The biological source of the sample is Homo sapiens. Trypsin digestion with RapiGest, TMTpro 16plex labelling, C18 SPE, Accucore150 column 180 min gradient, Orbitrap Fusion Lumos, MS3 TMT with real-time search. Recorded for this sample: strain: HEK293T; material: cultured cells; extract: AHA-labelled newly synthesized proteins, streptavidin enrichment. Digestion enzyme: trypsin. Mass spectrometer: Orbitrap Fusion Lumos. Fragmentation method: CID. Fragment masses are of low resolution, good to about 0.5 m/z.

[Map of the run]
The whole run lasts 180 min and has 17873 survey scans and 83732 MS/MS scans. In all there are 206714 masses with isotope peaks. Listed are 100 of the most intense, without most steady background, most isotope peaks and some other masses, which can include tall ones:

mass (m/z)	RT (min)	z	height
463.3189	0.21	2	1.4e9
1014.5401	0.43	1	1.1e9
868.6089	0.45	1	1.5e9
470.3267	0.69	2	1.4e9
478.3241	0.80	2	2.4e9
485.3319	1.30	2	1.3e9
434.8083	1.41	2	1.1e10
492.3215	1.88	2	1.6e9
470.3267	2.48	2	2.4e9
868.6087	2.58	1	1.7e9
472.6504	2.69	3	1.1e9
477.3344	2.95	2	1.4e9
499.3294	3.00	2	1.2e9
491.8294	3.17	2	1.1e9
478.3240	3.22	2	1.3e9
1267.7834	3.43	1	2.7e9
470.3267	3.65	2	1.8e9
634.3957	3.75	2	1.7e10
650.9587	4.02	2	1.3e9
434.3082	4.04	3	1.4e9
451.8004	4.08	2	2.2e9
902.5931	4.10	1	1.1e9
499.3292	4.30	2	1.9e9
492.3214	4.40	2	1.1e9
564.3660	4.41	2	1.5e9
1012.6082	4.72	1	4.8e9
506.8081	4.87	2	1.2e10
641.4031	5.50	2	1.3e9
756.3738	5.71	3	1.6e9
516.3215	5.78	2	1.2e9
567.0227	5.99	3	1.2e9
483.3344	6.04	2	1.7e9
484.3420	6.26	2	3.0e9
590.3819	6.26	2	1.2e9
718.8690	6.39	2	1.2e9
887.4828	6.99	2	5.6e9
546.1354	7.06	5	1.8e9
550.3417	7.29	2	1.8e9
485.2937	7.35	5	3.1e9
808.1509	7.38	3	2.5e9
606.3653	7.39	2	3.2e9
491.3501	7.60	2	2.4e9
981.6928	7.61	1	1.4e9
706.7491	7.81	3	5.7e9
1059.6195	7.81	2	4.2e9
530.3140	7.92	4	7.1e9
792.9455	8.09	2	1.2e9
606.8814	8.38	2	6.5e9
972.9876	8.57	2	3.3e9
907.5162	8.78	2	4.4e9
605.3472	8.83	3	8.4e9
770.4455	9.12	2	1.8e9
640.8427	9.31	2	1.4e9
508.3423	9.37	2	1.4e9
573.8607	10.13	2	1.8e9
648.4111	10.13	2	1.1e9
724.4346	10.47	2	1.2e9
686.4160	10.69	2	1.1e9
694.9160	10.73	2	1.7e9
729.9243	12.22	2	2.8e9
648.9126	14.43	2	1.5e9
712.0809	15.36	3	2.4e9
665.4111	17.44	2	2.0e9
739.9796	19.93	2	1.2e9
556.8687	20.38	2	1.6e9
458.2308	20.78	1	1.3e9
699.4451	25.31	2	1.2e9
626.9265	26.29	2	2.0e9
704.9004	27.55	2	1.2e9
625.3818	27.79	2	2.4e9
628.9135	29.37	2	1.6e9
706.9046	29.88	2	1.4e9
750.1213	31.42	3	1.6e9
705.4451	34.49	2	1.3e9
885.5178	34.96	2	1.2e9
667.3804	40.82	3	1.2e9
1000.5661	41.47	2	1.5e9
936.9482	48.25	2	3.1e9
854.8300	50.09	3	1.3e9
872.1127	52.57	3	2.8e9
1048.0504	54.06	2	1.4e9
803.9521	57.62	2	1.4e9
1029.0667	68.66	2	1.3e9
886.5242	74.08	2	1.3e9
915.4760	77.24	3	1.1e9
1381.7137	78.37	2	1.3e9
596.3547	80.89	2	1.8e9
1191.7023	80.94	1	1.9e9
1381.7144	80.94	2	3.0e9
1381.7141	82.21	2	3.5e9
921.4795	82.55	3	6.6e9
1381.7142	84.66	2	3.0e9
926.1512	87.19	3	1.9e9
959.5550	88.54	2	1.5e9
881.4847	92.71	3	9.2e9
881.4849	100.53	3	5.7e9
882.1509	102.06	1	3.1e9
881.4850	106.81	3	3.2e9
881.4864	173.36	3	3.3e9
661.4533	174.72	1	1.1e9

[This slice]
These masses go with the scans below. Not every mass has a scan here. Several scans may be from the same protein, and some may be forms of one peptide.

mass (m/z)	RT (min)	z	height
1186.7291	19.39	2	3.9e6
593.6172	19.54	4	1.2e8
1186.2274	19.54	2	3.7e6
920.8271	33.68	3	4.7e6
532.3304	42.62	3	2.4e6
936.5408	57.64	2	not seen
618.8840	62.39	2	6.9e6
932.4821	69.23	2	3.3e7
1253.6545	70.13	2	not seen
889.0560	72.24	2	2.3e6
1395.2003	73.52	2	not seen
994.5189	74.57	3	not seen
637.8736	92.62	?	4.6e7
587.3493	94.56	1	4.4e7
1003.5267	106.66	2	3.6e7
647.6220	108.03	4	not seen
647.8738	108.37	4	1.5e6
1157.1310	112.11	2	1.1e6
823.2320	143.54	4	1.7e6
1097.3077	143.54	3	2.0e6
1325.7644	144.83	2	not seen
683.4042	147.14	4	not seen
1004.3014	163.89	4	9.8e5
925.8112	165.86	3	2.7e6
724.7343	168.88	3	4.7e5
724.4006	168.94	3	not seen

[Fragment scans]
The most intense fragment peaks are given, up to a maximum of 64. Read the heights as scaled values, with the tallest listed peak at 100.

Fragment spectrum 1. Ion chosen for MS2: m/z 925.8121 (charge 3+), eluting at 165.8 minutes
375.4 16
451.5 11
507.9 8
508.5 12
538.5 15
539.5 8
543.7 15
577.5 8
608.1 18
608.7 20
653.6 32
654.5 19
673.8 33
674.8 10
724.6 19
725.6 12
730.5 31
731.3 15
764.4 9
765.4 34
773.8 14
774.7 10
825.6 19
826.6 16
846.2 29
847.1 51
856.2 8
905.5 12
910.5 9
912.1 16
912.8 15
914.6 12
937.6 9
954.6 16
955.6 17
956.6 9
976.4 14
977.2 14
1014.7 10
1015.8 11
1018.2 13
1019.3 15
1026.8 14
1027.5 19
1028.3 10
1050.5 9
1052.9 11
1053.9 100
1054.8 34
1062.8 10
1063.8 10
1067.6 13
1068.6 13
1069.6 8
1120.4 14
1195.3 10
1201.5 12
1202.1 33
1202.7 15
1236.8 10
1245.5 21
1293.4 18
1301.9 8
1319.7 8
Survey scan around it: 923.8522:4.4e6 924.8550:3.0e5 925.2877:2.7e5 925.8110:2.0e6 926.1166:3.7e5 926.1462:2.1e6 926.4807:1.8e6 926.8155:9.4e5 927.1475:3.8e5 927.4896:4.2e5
Assigned peaks: 375.4 [y3] | 538.5 [y4] | 577.5 [b3] | 653.6 [y5] | 724.6 [y6] | 773.8 [b12^2+] | 825.6 [y7] | 846.2 [y14^2+ or b13-H2O^2+] | 937.6 [y8-NH3] | 954.6 [y8] | 976.4 [b15^2+] | 1014.7 [b7] | 1026.8 [b16^2+] | 1067.6 [y9] | 1201.5 [b19^2+]
Peptide call: [+304.2071]-SNAPQIVAEMLSYLETADYSIR - 90%
Source protein: AP-2 complex subunit alpha-2 (AP2A2, O94973)

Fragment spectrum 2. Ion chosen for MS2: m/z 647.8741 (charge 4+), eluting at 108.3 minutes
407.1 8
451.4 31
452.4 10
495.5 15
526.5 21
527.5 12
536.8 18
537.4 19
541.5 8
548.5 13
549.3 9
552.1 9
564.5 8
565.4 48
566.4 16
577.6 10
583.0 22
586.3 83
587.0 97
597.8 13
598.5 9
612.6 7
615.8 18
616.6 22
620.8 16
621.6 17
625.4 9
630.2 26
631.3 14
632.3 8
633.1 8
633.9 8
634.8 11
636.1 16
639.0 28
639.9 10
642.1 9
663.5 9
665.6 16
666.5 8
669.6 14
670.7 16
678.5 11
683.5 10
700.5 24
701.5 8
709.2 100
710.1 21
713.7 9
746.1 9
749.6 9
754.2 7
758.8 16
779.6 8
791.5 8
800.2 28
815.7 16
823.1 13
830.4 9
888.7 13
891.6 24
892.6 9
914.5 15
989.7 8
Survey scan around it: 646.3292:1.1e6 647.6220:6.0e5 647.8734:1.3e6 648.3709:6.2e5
Assigned peaks: 451.4 [y1] | 452.4 [y1 isotope] | 564.5 [b3-H2O] | 565.4 [y2] | 566.4 [y2 isotope] | 586.3 [b8^2+] | 665.6 [y9^2+] | 678.5 [y3] | 683.5 [b4] | 709.2 [y10^2+] | 758.8 [y11^2+] | 779.6 [y4] | 800.2 [b12^2+] | 815.7 [y12^2+] | 830.4 [b5] | 989.7 [y6]
Peptide call: [+304.2071]-YGGTFQNVSVQLPITLNK[+304.2071] isolated at M+1 - 95%
Source protein: AP-2 complex subunit alpha-2 (AP2A2, O94973)

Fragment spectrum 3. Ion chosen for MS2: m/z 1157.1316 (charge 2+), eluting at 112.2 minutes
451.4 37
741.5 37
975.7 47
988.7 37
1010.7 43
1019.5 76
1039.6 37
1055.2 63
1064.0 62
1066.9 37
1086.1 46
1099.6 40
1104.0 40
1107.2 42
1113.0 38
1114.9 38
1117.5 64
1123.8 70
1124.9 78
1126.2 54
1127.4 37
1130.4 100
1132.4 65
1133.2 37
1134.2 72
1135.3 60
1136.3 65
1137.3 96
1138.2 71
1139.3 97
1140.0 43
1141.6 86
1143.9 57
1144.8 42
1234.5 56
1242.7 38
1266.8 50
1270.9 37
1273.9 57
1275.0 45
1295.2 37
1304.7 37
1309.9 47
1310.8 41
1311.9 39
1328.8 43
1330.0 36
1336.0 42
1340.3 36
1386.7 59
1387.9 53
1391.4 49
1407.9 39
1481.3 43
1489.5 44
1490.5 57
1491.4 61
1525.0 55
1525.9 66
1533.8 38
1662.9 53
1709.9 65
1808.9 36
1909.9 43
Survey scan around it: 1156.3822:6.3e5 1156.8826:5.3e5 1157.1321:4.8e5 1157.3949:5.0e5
Assigned peaks: nothing assigned
Peptide call: unassigned

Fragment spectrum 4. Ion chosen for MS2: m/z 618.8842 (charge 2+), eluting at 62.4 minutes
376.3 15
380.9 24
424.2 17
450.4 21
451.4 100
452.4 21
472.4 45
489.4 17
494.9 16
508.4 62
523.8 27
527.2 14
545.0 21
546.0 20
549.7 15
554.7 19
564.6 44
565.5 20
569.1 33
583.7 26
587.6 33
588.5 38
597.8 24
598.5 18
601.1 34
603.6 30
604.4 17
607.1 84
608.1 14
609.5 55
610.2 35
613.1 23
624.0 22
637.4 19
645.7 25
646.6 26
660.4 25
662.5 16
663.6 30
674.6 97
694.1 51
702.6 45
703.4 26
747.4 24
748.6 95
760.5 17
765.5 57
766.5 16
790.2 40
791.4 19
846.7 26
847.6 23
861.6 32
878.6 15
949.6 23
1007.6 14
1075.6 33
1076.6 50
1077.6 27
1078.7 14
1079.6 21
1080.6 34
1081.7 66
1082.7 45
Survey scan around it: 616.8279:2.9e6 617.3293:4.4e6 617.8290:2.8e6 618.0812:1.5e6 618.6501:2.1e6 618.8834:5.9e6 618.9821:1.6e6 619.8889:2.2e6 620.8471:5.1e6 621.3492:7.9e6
Assigned peaks: 376.3 [b1] | 472.4 [y4] | 489.4 [b2] | 610.2 [p-H2O^2+] | 747.4 [b4-H2O] | 748.6 [y6] | 765.5 [b4] | 766.5 [b4 isotope] | 861.6 [y7] | 878.6 [b5] | 949.6 [b6]
Peptide call: [+304.2071]-ALFEIALR - 99%
Source protein: Activating signal cointegrator 1 complex subunit 3 (ASCC3, Q8N3C0)

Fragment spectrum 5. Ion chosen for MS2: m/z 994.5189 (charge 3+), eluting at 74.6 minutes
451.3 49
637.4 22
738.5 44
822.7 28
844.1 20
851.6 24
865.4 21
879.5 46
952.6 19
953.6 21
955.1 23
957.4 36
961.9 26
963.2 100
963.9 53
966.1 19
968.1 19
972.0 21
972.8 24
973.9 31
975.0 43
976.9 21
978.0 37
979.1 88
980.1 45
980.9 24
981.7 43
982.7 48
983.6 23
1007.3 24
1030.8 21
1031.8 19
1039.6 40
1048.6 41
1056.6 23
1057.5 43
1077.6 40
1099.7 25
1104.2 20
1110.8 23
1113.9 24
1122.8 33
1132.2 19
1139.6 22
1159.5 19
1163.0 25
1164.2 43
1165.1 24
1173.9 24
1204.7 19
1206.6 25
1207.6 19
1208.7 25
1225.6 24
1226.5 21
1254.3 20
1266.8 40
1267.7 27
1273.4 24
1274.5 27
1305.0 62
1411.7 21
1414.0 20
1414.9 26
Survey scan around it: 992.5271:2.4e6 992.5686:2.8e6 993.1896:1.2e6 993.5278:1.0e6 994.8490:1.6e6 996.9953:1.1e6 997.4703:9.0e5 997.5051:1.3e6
Assigned peaks: 451.3 [y1] | 637.4 [y3] | 738.5 [y4] | 822.7 [b12^2+] | 851.6 [y5] | 865.4 [b5] | 952.6 [y6] | 963.2 [b15-H2O^2+] | 972.0 [b15^2+] | 1039.6 [y7] | 1077.6 [b7] | 1122.8 [b18^2+] | 1164.2 [b19-H2O^2+] | 1206.6 [b8] | 1207.6 [b8 isotope] | 1208.7 [b20^2+ or y9-NH3] | 1225.6 [y9] | 1226.5 [y9 isotope]
Peptide call: [+304.2071]-GSWDDLVEGHNELSVSTLTADK[+304.2071] - 99%
Source protein: Activating signal cointegrator 1 complex subunit 3 (ASCC3, Q8N3C0)

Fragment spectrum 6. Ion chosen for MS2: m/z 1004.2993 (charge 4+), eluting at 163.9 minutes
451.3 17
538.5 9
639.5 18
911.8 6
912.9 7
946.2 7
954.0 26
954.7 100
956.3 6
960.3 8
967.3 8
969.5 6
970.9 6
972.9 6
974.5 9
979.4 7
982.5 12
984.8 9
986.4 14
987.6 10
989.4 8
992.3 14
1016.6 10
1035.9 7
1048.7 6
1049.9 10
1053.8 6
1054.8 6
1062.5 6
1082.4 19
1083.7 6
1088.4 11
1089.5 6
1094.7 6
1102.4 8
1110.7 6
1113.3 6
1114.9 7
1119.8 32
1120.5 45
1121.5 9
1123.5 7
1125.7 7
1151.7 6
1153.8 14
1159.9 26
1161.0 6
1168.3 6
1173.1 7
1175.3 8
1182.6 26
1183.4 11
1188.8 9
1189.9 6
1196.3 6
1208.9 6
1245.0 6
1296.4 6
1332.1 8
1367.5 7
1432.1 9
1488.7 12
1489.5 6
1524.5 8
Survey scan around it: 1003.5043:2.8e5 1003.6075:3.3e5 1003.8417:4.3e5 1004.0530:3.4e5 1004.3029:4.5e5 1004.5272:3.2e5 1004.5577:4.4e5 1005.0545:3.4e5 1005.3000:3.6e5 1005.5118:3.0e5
Assigned peaks: 451.3 [y1] | 538.5 [y2] | 639.5 [y3] | 954.7 [b5] | 960.3 [y16^2+] | 992.3 [b15^2+] | 1016.6 [y17^2+] | 1048.7 [b16^2+] | 1094.7 [y19^2+] | 1151.7 [y9] | 1332.1 [b21^2+] | 1488.7 [b24^2+] | 1524.5 [b25^2+]
Peptide call: [+304.2071]-FLYEPFPVESSLLGVLSDHLN[+0.9840]AEIAGGTITSK[+304.2071] - 75%
Source protein: Activating signal cointegrator 1 complex subunit 3 (ASCC3, Q8N3C0), if the peptide is right

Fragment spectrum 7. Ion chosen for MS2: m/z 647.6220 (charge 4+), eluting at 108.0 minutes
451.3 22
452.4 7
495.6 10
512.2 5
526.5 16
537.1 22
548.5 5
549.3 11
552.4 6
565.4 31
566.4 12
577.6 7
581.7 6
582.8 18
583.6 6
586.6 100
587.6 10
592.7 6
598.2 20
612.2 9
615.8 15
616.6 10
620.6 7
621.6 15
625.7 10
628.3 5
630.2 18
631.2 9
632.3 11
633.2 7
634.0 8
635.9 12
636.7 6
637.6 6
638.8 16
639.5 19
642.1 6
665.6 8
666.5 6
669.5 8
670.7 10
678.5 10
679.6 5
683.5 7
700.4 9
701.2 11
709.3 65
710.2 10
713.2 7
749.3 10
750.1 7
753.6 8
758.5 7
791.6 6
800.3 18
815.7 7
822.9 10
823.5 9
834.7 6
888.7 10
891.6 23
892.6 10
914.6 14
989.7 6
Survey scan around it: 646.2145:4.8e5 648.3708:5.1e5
Assigned peaks: 451.3 [y1] | 452.4 [y1 isotope] | 565.4 [y2] | 566.4 [y2 isotope] | 586.6 [b8^2+] | 630.2 [b9^2+] | 665.6 [y9^2+] | 678.5 [y3] | 683.5 [b4] | 709.3 [y10^2+] | 758.5 [y11^2+] | 800.3 [b12^2+] | 815.7 [y12^2+] | 989.7 [y6]
Peptide call: [+304.2071]-YGGTFQNVSVQLPITLNK[+304.2071] - 99%
Source protein: AP-2 complex subunit alpha-2 (AP2A2, O94973)

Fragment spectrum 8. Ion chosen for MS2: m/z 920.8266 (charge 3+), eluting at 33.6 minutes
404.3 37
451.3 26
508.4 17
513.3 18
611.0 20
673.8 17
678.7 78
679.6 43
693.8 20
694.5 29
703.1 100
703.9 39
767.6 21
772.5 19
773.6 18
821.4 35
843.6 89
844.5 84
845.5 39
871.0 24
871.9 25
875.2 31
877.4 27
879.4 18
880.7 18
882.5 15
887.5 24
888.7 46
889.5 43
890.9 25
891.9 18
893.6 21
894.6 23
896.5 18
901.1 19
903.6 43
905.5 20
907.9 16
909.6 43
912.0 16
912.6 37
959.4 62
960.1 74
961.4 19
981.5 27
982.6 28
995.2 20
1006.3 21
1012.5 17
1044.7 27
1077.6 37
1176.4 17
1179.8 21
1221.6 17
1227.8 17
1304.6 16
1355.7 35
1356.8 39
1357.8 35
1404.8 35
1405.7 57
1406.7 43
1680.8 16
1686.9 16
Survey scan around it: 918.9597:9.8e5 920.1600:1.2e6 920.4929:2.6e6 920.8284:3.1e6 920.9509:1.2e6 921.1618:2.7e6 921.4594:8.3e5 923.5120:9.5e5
Assigned peaks: 404.3 [b1] | 451.3 [y1] | 508.4 [y2] | 611.0 [y10^2+] | 678.7 [b11^2+] | 694.5 [y4] | 703.1 [y12^2+] | 767.6 [y13^2+] | 772.5 [b5] | 843.6 [b6] | 875.2 [y15^2+] | 877.4 [y6-NH3] | 894.6 [y6] | 959.4 [y17^2+] | 960.1 [b18-H2O^2+] | 981.5 [y7] | 1355.7 [b11] | 1404.8 [y12]
Peptide call: [+304.2071]-VPSALAPASQEPSPAASAEADGK[+304.2071] isolated at M+1 - 40%; else [+304.2071]-VPSALAPASQ[+0.9840]EPSPAASAEADGK[+304.2071] - 35%
The 1 Da shift has two readings: isotope or deamidation.
Source protein: Dynamin-1-like protein (DNM1L, O00429), if the peptide is right

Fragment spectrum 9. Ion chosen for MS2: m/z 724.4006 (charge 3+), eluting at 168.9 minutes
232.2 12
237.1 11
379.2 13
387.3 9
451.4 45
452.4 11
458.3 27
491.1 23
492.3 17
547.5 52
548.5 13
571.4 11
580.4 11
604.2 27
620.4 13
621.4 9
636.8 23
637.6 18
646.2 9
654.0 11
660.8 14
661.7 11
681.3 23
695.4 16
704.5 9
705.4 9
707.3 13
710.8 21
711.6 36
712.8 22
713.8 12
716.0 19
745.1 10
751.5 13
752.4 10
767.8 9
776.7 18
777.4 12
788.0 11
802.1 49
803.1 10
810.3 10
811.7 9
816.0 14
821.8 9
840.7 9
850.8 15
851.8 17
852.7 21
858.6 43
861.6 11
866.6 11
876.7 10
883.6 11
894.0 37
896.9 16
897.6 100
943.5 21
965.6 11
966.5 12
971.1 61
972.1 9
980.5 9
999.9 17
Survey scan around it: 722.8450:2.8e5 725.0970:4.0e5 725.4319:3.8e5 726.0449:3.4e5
Assigned peaks: 232.2 [y2] | 379.2 [y3] | 547.5 [b8^2+] | 604.2 [b9^2+] | 620.4 [y5] | 681.3 [y12^2+] | 695.4 [b4] | 710.8 [b11^2+] | 751.5 [y6] | 776.7 [b12^2+] | 810.3 [b5] | 840.7 [b13^2+] | 965.6 [y8] | 980.5 [b7]
Peptide call: [+304.2071]-GSFVDLGILDVMQIFGR - 90%
Source protein: Activating signal cointegrator 1 complex subunit 3 (ASCC3, Q8N3C0)

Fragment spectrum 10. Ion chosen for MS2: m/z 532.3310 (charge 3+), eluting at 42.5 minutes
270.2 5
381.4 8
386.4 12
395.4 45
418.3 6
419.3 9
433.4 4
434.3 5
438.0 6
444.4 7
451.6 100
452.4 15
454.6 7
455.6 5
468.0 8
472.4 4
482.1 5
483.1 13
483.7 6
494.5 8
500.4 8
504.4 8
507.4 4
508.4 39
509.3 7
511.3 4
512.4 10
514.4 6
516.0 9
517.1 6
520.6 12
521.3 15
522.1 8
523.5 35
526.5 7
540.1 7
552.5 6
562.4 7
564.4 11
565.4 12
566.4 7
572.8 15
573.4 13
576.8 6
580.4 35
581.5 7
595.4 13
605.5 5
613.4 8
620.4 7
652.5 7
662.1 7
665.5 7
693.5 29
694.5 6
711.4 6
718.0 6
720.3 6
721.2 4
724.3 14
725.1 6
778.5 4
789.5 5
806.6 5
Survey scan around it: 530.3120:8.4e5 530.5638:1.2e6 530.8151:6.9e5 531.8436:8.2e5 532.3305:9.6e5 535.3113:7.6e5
Assigned peaks: 386.4 [b4-H2O^2+] | 395.4 [b4^2+] | 433.4 [y1-H2O] | 434.3 [y1-NH3] | 451.6 [b5^2+] | 472.4 [y5^2+] | 508.4 [b6^2+] | 516.0 [y6^2+] | 562.4 [y2-H2O] | 565.4 [b2] | 572.8 [b7^2+ or y7^2+] | 580.4 [y2] | 581.5 [y2 isotope] | 652.5 [b3] | 693.5 [y3] | 694.5 [y3 isotope] | 789.5 [b4] | 806.6 [y4]
Peptide call: [+304.2071]-FLSHLIEK[+304.2071] - 99%
Source protein: Activating signal cointegrator 1 complex subunit 3 (ASCC3, Q8N3C0)

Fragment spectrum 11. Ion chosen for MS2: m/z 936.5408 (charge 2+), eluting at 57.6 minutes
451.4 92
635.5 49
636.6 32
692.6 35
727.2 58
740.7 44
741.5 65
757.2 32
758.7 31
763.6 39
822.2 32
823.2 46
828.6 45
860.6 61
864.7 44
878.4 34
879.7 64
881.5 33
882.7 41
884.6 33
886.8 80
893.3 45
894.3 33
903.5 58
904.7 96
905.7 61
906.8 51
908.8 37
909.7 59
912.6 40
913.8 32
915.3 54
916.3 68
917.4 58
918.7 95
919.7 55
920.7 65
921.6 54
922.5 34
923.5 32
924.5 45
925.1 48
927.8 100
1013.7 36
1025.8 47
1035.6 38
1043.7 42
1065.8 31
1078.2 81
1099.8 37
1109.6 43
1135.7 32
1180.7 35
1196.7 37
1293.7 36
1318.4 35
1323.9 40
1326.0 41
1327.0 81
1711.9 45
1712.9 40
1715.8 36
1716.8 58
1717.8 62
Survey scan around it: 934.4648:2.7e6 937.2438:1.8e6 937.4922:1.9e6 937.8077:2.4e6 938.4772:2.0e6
Assigned peaks: 451.4 [y1] | 692.6 [y3] | 763.6 [y4] | 878.4 [y5] | 927.8 [p-H2O^2+] | 1025.8 [y6] | 1109.6 [b7] | 1180.7 [b8] | 1293.7 [b9]
Peptide call: [+304.2071]-SVLNEFDAIQK[+304.2071] - 90%
Source protein: Separin (ESPL1, Q14674)

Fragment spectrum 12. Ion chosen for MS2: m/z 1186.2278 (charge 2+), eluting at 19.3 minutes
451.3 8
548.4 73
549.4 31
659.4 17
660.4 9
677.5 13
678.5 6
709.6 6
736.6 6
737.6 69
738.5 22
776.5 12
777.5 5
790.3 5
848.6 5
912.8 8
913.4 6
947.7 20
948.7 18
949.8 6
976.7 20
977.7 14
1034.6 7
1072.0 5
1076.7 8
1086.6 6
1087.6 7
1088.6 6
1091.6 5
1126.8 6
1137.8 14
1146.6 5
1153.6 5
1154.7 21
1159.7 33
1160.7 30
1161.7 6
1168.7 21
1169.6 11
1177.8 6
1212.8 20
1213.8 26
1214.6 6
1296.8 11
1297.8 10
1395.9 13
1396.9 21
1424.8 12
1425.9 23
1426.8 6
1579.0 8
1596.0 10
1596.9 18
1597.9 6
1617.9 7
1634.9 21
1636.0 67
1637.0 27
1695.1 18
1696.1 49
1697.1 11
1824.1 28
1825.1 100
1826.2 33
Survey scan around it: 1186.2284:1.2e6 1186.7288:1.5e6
Assigned peaks: 451.3 [y1] | 548.4 [y2] | 549.4 [y2 isotope] | 659.4 [y3-H2O] | 677.5 [y3] | 678.5 [y3 isotope] | 709.6 [a1] | 737.6 [b1] | 738.5 [b1 isotope] | 776.5 [y4] | 777.5 [y4 isotope] | 947.7 [b3] | 976.7 [y6] | 977.7 [y6 isotope] | 1159.7 [b5] | 1160.7 [b5 isotope] | 1212.8 [y8] | 1296.8 [b6] | 1297.8 [b6 isotope] | 1395.9 [b7] | 1424.8 [y10] | 1579.0 [b9-NH3] | 1596.0 [b9] | 1617.9 [y12-NH3] | 1634.9 [y12] | 1695.1 [b10] | 1824.1 [b11]
Peptide call: [+304.2071]-K[+304.2071]PLPDHVSIVEPK[+304.2071] - 99%
Source protein: Small ribosomal subunit protein uS3 (RPS3, P23396)

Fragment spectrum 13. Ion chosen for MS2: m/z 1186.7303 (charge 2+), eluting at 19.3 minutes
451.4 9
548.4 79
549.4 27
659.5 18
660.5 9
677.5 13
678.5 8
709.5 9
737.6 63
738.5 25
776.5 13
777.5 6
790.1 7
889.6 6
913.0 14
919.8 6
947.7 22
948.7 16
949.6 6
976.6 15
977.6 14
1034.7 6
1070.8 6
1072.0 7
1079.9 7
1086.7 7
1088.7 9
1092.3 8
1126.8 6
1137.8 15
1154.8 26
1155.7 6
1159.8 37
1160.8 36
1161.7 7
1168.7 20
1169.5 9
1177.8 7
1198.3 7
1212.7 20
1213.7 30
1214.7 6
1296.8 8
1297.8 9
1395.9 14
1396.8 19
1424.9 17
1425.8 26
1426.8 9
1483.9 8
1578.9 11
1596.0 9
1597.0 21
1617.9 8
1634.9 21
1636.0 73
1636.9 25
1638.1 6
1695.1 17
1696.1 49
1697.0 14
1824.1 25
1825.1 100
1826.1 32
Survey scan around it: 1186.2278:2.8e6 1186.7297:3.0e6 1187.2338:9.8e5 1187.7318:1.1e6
Assigned peaks: 451.4 [y1] | 548.4 [y2] | 549.4 [y2 isotope] | 659.5 [y3-H2O] | 677.5 [y3] | 709.5 [a1] | 737.6 [b1] | 738.5 [b1 isotope] | 776.5 [y4] | 777.5 [y4 isotope] | 889.6 [y5] | 919.8 [a3] | 947.7 [b3] | 948.7 [b3 isotope] | 976.6 [y6] | 1159.8 [b5] | 1212.7 [y8] | 1296.8 [b6] | 1395.9 [b7] | 1424.9 [y10] | 1578.9 [b9-NH3] | 1596.0 [b9] | 1617.9 [y12-NH3] | 1634.9 [y12] | 1695.1 [b10] | 1824.1 [b11]
Peptide call: [+304.2071]-K[+304.2071]PLPDHVSIVEPK[+304.2071] isolated at M+1 - 99%
Source protein: Small ribosomal subunit protein uS3 (RPS3, P23396)

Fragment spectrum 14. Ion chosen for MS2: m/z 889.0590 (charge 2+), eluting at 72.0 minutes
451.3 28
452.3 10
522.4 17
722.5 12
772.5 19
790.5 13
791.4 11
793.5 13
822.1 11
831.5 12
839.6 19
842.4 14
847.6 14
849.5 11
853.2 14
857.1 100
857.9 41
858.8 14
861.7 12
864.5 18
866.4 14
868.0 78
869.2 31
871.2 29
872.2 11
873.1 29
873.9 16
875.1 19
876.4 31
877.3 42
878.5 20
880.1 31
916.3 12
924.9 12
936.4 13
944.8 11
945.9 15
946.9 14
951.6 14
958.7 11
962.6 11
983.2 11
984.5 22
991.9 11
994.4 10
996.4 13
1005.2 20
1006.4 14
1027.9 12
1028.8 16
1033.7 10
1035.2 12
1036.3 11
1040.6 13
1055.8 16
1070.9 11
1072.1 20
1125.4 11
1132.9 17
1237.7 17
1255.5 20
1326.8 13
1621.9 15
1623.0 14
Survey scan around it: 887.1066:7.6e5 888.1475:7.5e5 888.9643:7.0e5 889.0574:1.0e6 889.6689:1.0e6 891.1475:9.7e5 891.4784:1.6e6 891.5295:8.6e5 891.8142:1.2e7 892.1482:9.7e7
Assigned peaks: 451.3 [y1] | 452.3 [y1 isotope] | 522.4 [y2] | 722.5 [y4] | 772.5 [b5] | 793.5 [y5] | 880.1 [p-H2O^2+] | 984.5 [b7] | 1055.8 [b8] | 1237.7 [b10-H2O] | 1326.8 [b11]
Peptide call: [+304.2071]-GPALELVATVAK[+304.2071] - 90%
Source protein: Separin (ESPL1, Q14674)

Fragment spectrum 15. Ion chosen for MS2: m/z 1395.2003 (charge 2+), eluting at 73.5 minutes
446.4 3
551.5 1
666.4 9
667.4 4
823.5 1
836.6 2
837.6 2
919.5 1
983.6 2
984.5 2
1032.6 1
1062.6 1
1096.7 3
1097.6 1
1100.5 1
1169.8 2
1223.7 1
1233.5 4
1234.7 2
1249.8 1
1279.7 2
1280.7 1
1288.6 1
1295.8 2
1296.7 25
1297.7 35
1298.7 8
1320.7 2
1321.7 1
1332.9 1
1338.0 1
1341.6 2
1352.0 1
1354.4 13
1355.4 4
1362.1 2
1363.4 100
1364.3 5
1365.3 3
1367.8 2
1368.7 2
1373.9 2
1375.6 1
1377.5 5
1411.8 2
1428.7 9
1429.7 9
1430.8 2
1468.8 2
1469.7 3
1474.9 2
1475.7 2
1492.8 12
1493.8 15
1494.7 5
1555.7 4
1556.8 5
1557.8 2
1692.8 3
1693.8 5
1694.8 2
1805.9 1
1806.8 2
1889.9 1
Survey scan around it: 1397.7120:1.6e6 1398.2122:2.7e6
Assigned peaks: 446.4 [y4] | 666.4 [b3] | 667.4 [b3 isotope] | 1096.7 [b7] | 1097.6 [b7 isotope] | 1233.5 [b8] | 1234.7 [b8 isotope] | 1296.7 [y11] | 1377.5 [b10] | 1468.8 [y13] | 1492.8 [b11] | 1555.7 [y14] | 1692.8 [y15]
Peptide call: [+304.2071]-FVDGLM[+15.9949]IHSGDPVNYYVDTAVR isolated at M+1 - 95%
Source protein: Small ribosomal subunit protein uS3 (RPS3, P23396)

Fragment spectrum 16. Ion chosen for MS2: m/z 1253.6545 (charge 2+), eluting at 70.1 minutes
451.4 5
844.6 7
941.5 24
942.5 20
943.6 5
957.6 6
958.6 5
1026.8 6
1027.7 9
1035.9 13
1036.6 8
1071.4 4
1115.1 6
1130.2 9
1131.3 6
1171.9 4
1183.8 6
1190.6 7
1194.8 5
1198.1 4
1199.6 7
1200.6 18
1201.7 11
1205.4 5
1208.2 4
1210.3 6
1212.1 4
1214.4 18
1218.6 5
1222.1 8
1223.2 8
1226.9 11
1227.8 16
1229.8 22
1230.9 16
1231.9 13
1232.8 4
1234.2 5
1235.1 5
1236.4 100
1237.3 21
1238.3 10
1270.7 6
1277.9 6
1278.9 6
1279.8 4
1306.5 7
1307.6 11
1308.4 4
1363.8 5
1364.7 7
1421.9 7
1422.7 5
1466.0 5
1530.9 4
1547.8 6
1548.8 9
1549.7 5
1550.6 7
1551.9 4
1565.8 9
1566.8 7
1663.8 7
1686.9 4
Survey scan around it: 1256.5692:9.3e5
Assigned peaks: 844.6 [b5] | 941.5 [y8] | 957.6 [b6] | 1200.6 [b8] | 1201.7 [b8 isotope] | 1306.5 [y11] | 1363.8 [b9] | 1547.8 [b11-H2O] | 1548.8 [b11-NH3] | 1565.8 [b11] | 1566.8 [b11 isotope]
Peptide call: [+304.2071]-ALQQVIQDYTTPPNEELSR - 90%
Source protein: Translation initiation factor eIF2B subunit delta (EIF2B4, Q9UI10)

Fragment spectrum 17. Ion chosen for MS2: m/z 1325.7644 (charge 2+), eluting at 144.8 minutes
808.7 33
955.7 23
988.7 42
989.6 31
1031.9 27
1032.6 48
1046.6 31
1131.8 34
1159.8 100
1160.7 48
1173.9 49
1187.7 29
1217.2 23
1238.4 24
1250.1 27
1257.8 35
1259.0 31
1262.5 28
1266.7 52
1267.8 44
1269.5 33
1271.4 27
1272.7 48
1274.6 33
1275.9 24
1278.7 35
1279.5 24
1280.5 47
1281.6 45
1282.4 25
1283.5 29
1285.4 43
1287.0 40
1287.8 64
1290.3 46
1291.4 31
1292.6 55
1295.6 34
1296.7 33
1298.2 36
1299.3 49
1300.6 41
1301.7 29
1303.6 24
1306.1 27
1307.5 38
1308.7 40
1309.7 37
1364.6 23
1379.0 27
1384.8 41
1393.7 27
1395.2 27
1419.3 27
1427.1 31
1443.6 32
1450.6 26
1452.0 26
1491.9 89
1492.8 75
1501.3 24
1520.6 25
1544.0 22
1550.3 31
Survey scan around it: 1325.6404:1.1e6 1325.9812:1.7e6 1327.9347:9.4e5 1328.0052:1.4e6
Assigned peaks: 808.7 [y4] | 955.7 [y5] | 1046.6 [b7] | 1159.8 [b8] | 1160.7 [b8 isotope] | 1266.7 [y8] | 1267.8 [y8 isotope] | 1384.8 [b10] | 1491.9 [y10] | 1492.8 [y10 isotope]
Peptide call: [+304.2071]-ALLTTNQLPQPDVFPLFK[+304.2071] - 90%
Source protein: Protein AATF (AATF, Q9NY61)

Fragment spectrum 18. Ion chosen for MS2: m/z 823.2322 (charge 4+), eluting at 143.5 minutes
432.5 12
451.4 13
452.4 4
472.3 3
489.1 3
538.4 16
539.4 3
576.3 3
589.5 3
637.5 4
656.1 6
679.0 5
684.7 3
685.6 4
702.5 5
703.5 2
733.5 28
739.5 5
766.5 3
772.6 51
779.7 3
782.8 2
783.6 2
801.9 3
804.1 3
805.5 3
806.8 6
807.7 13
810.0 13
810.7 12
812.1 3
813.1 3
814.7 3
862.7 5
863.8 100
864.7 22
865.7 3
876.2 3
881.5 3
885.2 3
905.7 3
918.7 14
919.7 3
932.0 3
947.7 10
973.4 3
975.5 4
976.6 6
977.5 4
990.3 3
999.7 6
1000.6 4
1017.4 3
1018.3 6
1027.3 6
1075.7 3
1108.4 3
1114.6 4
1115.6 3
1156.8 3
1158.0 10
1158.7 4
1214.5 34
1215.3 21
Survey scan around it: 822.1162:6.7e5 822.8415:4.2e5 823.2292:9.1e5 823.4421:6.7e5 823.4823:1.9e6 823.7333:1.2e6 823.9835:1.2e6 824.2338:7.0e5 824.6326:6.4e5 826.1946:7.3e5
Assigned peaks: 432.5 [y5^2+] | 451.4 [y1] | 452.4 [y1 isotope] | 538.4 [y2] | 539.4 [y2 isotope] | 637.5 [y3] | 766.5 [y4] | 863.8 [b14^2+ or y5] | 947.7 [b16^2+] | 976.6 [y6] | 977.5 [y6 isotope] | 1075.7 [y7] | 1108.4 [b19^2+] | 1158.0 [b20^2+] | 1214.5 [b21^2+]
Peptide call: [+304.2071]-SLVHAGVPASYLLIPAASYVLPEVSK[+304.2071] - 90%
Source protein: Translation initiation factor eIF2B subunit delta (EIF2B4, Q9UI10)

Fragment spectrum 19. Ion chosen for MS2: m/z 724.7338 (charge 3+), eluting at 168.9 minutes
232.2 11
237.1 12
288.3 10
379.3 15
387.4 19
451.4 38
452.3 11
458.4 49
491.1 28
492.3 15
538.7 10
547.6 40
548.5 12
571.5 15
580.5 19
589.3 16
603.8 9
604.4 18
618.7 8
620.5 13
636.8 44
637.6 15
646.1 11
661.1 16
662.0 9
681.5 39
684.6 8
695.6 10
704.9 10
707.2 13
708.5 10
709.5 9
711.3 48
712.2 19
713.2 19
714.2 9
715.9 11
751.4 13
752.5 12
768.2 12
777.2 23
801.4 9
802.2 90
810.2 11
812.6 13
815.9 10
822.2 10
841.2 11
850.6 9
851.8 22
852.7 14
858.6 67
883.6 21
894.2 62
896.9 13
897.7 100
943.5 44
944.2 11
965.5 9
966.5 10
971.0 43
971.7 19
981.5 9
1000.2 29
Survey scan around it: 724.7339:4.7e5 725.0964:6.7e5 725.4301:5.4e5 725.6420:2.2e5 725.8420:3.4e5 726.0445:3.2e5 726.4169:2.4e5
Assigned peaks: 232.2 [y2] | 379.3 [y3] | 547.6 [b8^2+] | 603.8 [b9^2+] | 620.5 [y5] | 681.5 [y12^2+] | 695.6 [b4] | 711.3 [b11^2+] | 751.4 [y6] | 850.6 [y7] | 965.5 [y8] | 971.0 [b15^2+]
Peptide call: [+304.2071]-GSFVDLGILDVMQIFGR isolated at M+1 - 90%
Source protein: Activating signal cointegrator 1 complex subunit 3 (ASCC3, Q8N3C0)

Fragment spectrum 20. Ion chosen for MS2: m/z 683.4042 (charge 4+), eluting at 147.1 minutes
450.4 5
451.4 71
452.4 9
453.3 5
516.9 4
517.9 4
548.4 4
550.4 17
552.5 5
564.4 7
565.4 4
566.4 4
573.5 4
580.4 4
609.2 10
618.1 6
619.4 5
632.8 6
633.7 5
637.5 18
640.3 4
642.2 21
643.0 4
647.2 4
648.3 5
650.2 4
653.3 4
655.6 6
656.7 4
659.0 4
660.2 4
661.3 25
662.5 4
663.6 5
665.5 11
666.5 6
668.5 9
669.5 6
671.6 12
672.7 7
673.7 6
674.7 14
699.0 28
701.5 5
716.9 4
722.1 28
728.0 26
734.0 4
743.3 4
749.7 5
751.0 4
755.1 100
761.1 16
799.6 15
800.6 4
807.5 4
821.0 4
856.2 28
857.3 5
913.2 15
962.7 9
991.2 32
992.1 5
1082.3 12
Assigned peaks: 451.4 [y1] | 452.4 [y1 isotope] | 550.4 [y2] | 619.4 [y3-H2O] | 637.5 [y3] | 665.5 [y10^2+] | 722.1 [y11^2+] | 799.6 [b11^2+] | 807.5 [y5] | 856.2 [b12^2+] | 913.2 [b13^2+] | 962.7 [b14^2+] | 991.2 [b15^2+] | 1082.3 [b17-H2O^2+]
Peptide call: [+304.2071]-QAWNFLSHLPVINVGISVK[+304.2071] - 99%
Source protein: Activating signal cointegrator 1 complex subunit 3 (ASCC3, Q8N3C0)

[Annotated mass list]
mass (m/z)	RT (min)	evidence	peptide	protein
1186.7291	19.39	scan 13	[+304.2071]-K[+304.2071]PLPDHVSIVEPK[+304.2071] isolated at M+1	RPS3
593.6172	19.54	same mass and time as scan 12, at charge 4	[+304.2071]-K[+304.2071]PLPDHVSIVEPK[+304.2071]	RPS3
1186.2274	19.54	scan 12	[+304.2071]-K[+304.2071]PLPDHVSIVEPK[+304.2071]	RPS3
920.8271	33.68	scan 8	[+304.2071]-VPSALAPASQEPSPAASAEADGK[+304.2071] isolated at M+1 (only a guess)	DNM1L, if the peptide is right
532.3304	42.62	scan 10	[+304.2071]-FLSHLIEK[+304.2071]	ASCC3
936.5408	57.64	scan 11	[+304.2071]-SVLNEFDAIQK[+304.2071]	ESPL1
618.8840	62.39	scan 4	[+304.2071]-ALFEIALR	ASCC3
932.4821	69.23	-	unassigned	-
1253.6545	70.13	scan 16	[+304.2071]-ALQQVIQDYTTPPNEELSR	EIF2B4
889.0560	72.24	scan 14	[+304.2071]-GPALELVATVAK[+304.2071]	ESPL1
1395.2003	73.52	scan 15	[+304.2071]-FVDGLM[+15.9949]IHSGDPVNYYVDTAVR isolated at M+1	RPS3
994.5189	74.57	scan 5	[+304.2071]-GSWDDLVEGHNELSVSTLTADK[+304.2071]	ASCC3
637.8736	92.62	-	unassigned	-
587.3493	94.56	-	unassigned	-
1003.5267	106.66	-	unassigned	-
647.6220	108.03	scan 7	[+304.2071]-YGGTFQNVSVQLPITLNK[+304.2071]	AP2A2
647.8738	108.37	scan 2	[+304.2071]-YGGTFQNVSVQLPITLNK[+304.2071] isolated at M+1	AP2A2
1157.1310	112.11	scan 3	unassigned	-
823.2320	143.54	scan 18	[+304.2071]-SLVHAGVPASYLLIPAASYVLPEVSK[+304.2071]	EIF2B4
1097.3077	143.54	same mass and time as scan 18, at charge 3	[+304.2071]-SLVHAGVPASYLLIPAASYVLPEVSK[+304.2071]	EIF2B4
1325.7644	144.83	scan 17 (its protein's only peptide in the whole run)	[+304.2071]-ALLTTNQLPQPDVFPLFK[+304.2071]	AATF (rests on one peptide)
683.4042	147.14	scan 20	[+304.2071]-QAWNFLSHLPVINVGISVK[+304.2071]	ASCC3
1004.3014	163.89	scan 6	[+304.2071]-FLYEPFPVESSLLGVLSDHLN[+0.9840]AEIAGGTITSK[+304.2071] (uncertain)	ASCC3, if the peptide is right
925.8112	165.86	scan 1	[+304.2071]-SNAPQIVAEMLSYLETADYSIR	AP2A2
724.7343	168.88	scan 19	[+304.2071]-GSFVDLGILDVMQIFGR isolated at M+1	ASCC3
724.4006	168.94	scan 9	[+304.2071]-GSFVDLGILDVMQIFGR	ASCC3

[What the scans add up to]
- Scans 1, 2 and 7: 2 peptides of AP-2 complex subunit alpha-2 (AP2A2, O94973). These scans cover residues 399-420 and 808-825 of its 939 residues.
- Scans 4, 5, 9, 10, 19 and 20: 5 peptides of Activating signal cointegrator 1 complex subunit 3 (ASCC3, Q8N3C0). These scans cover residues 836-852, 1092-1099, 1783-1790 and 2025-2065 of its 2202 residues. Scan 6 may belong here too.
- Scans 11 and 14: 2 peptides of Separin (ESPL1, Q14674). These scans cover residues 1103-1114 and 1752-1762 of its 2120 residues.
- Scans 12, 13 and 15: 2 peptides of Small ribosomal subunit protein uS3 (RPS3, P23396). These scans cover residues 152-173 and 202-214 of its 243 residues.
- Scans 16 and 18: 2 peptides of Translation initiation factor eIF2B subunit delta (EIF2B4, Q9UI10). These scans cover residues 232-250 and 375-400 of its 523 residues.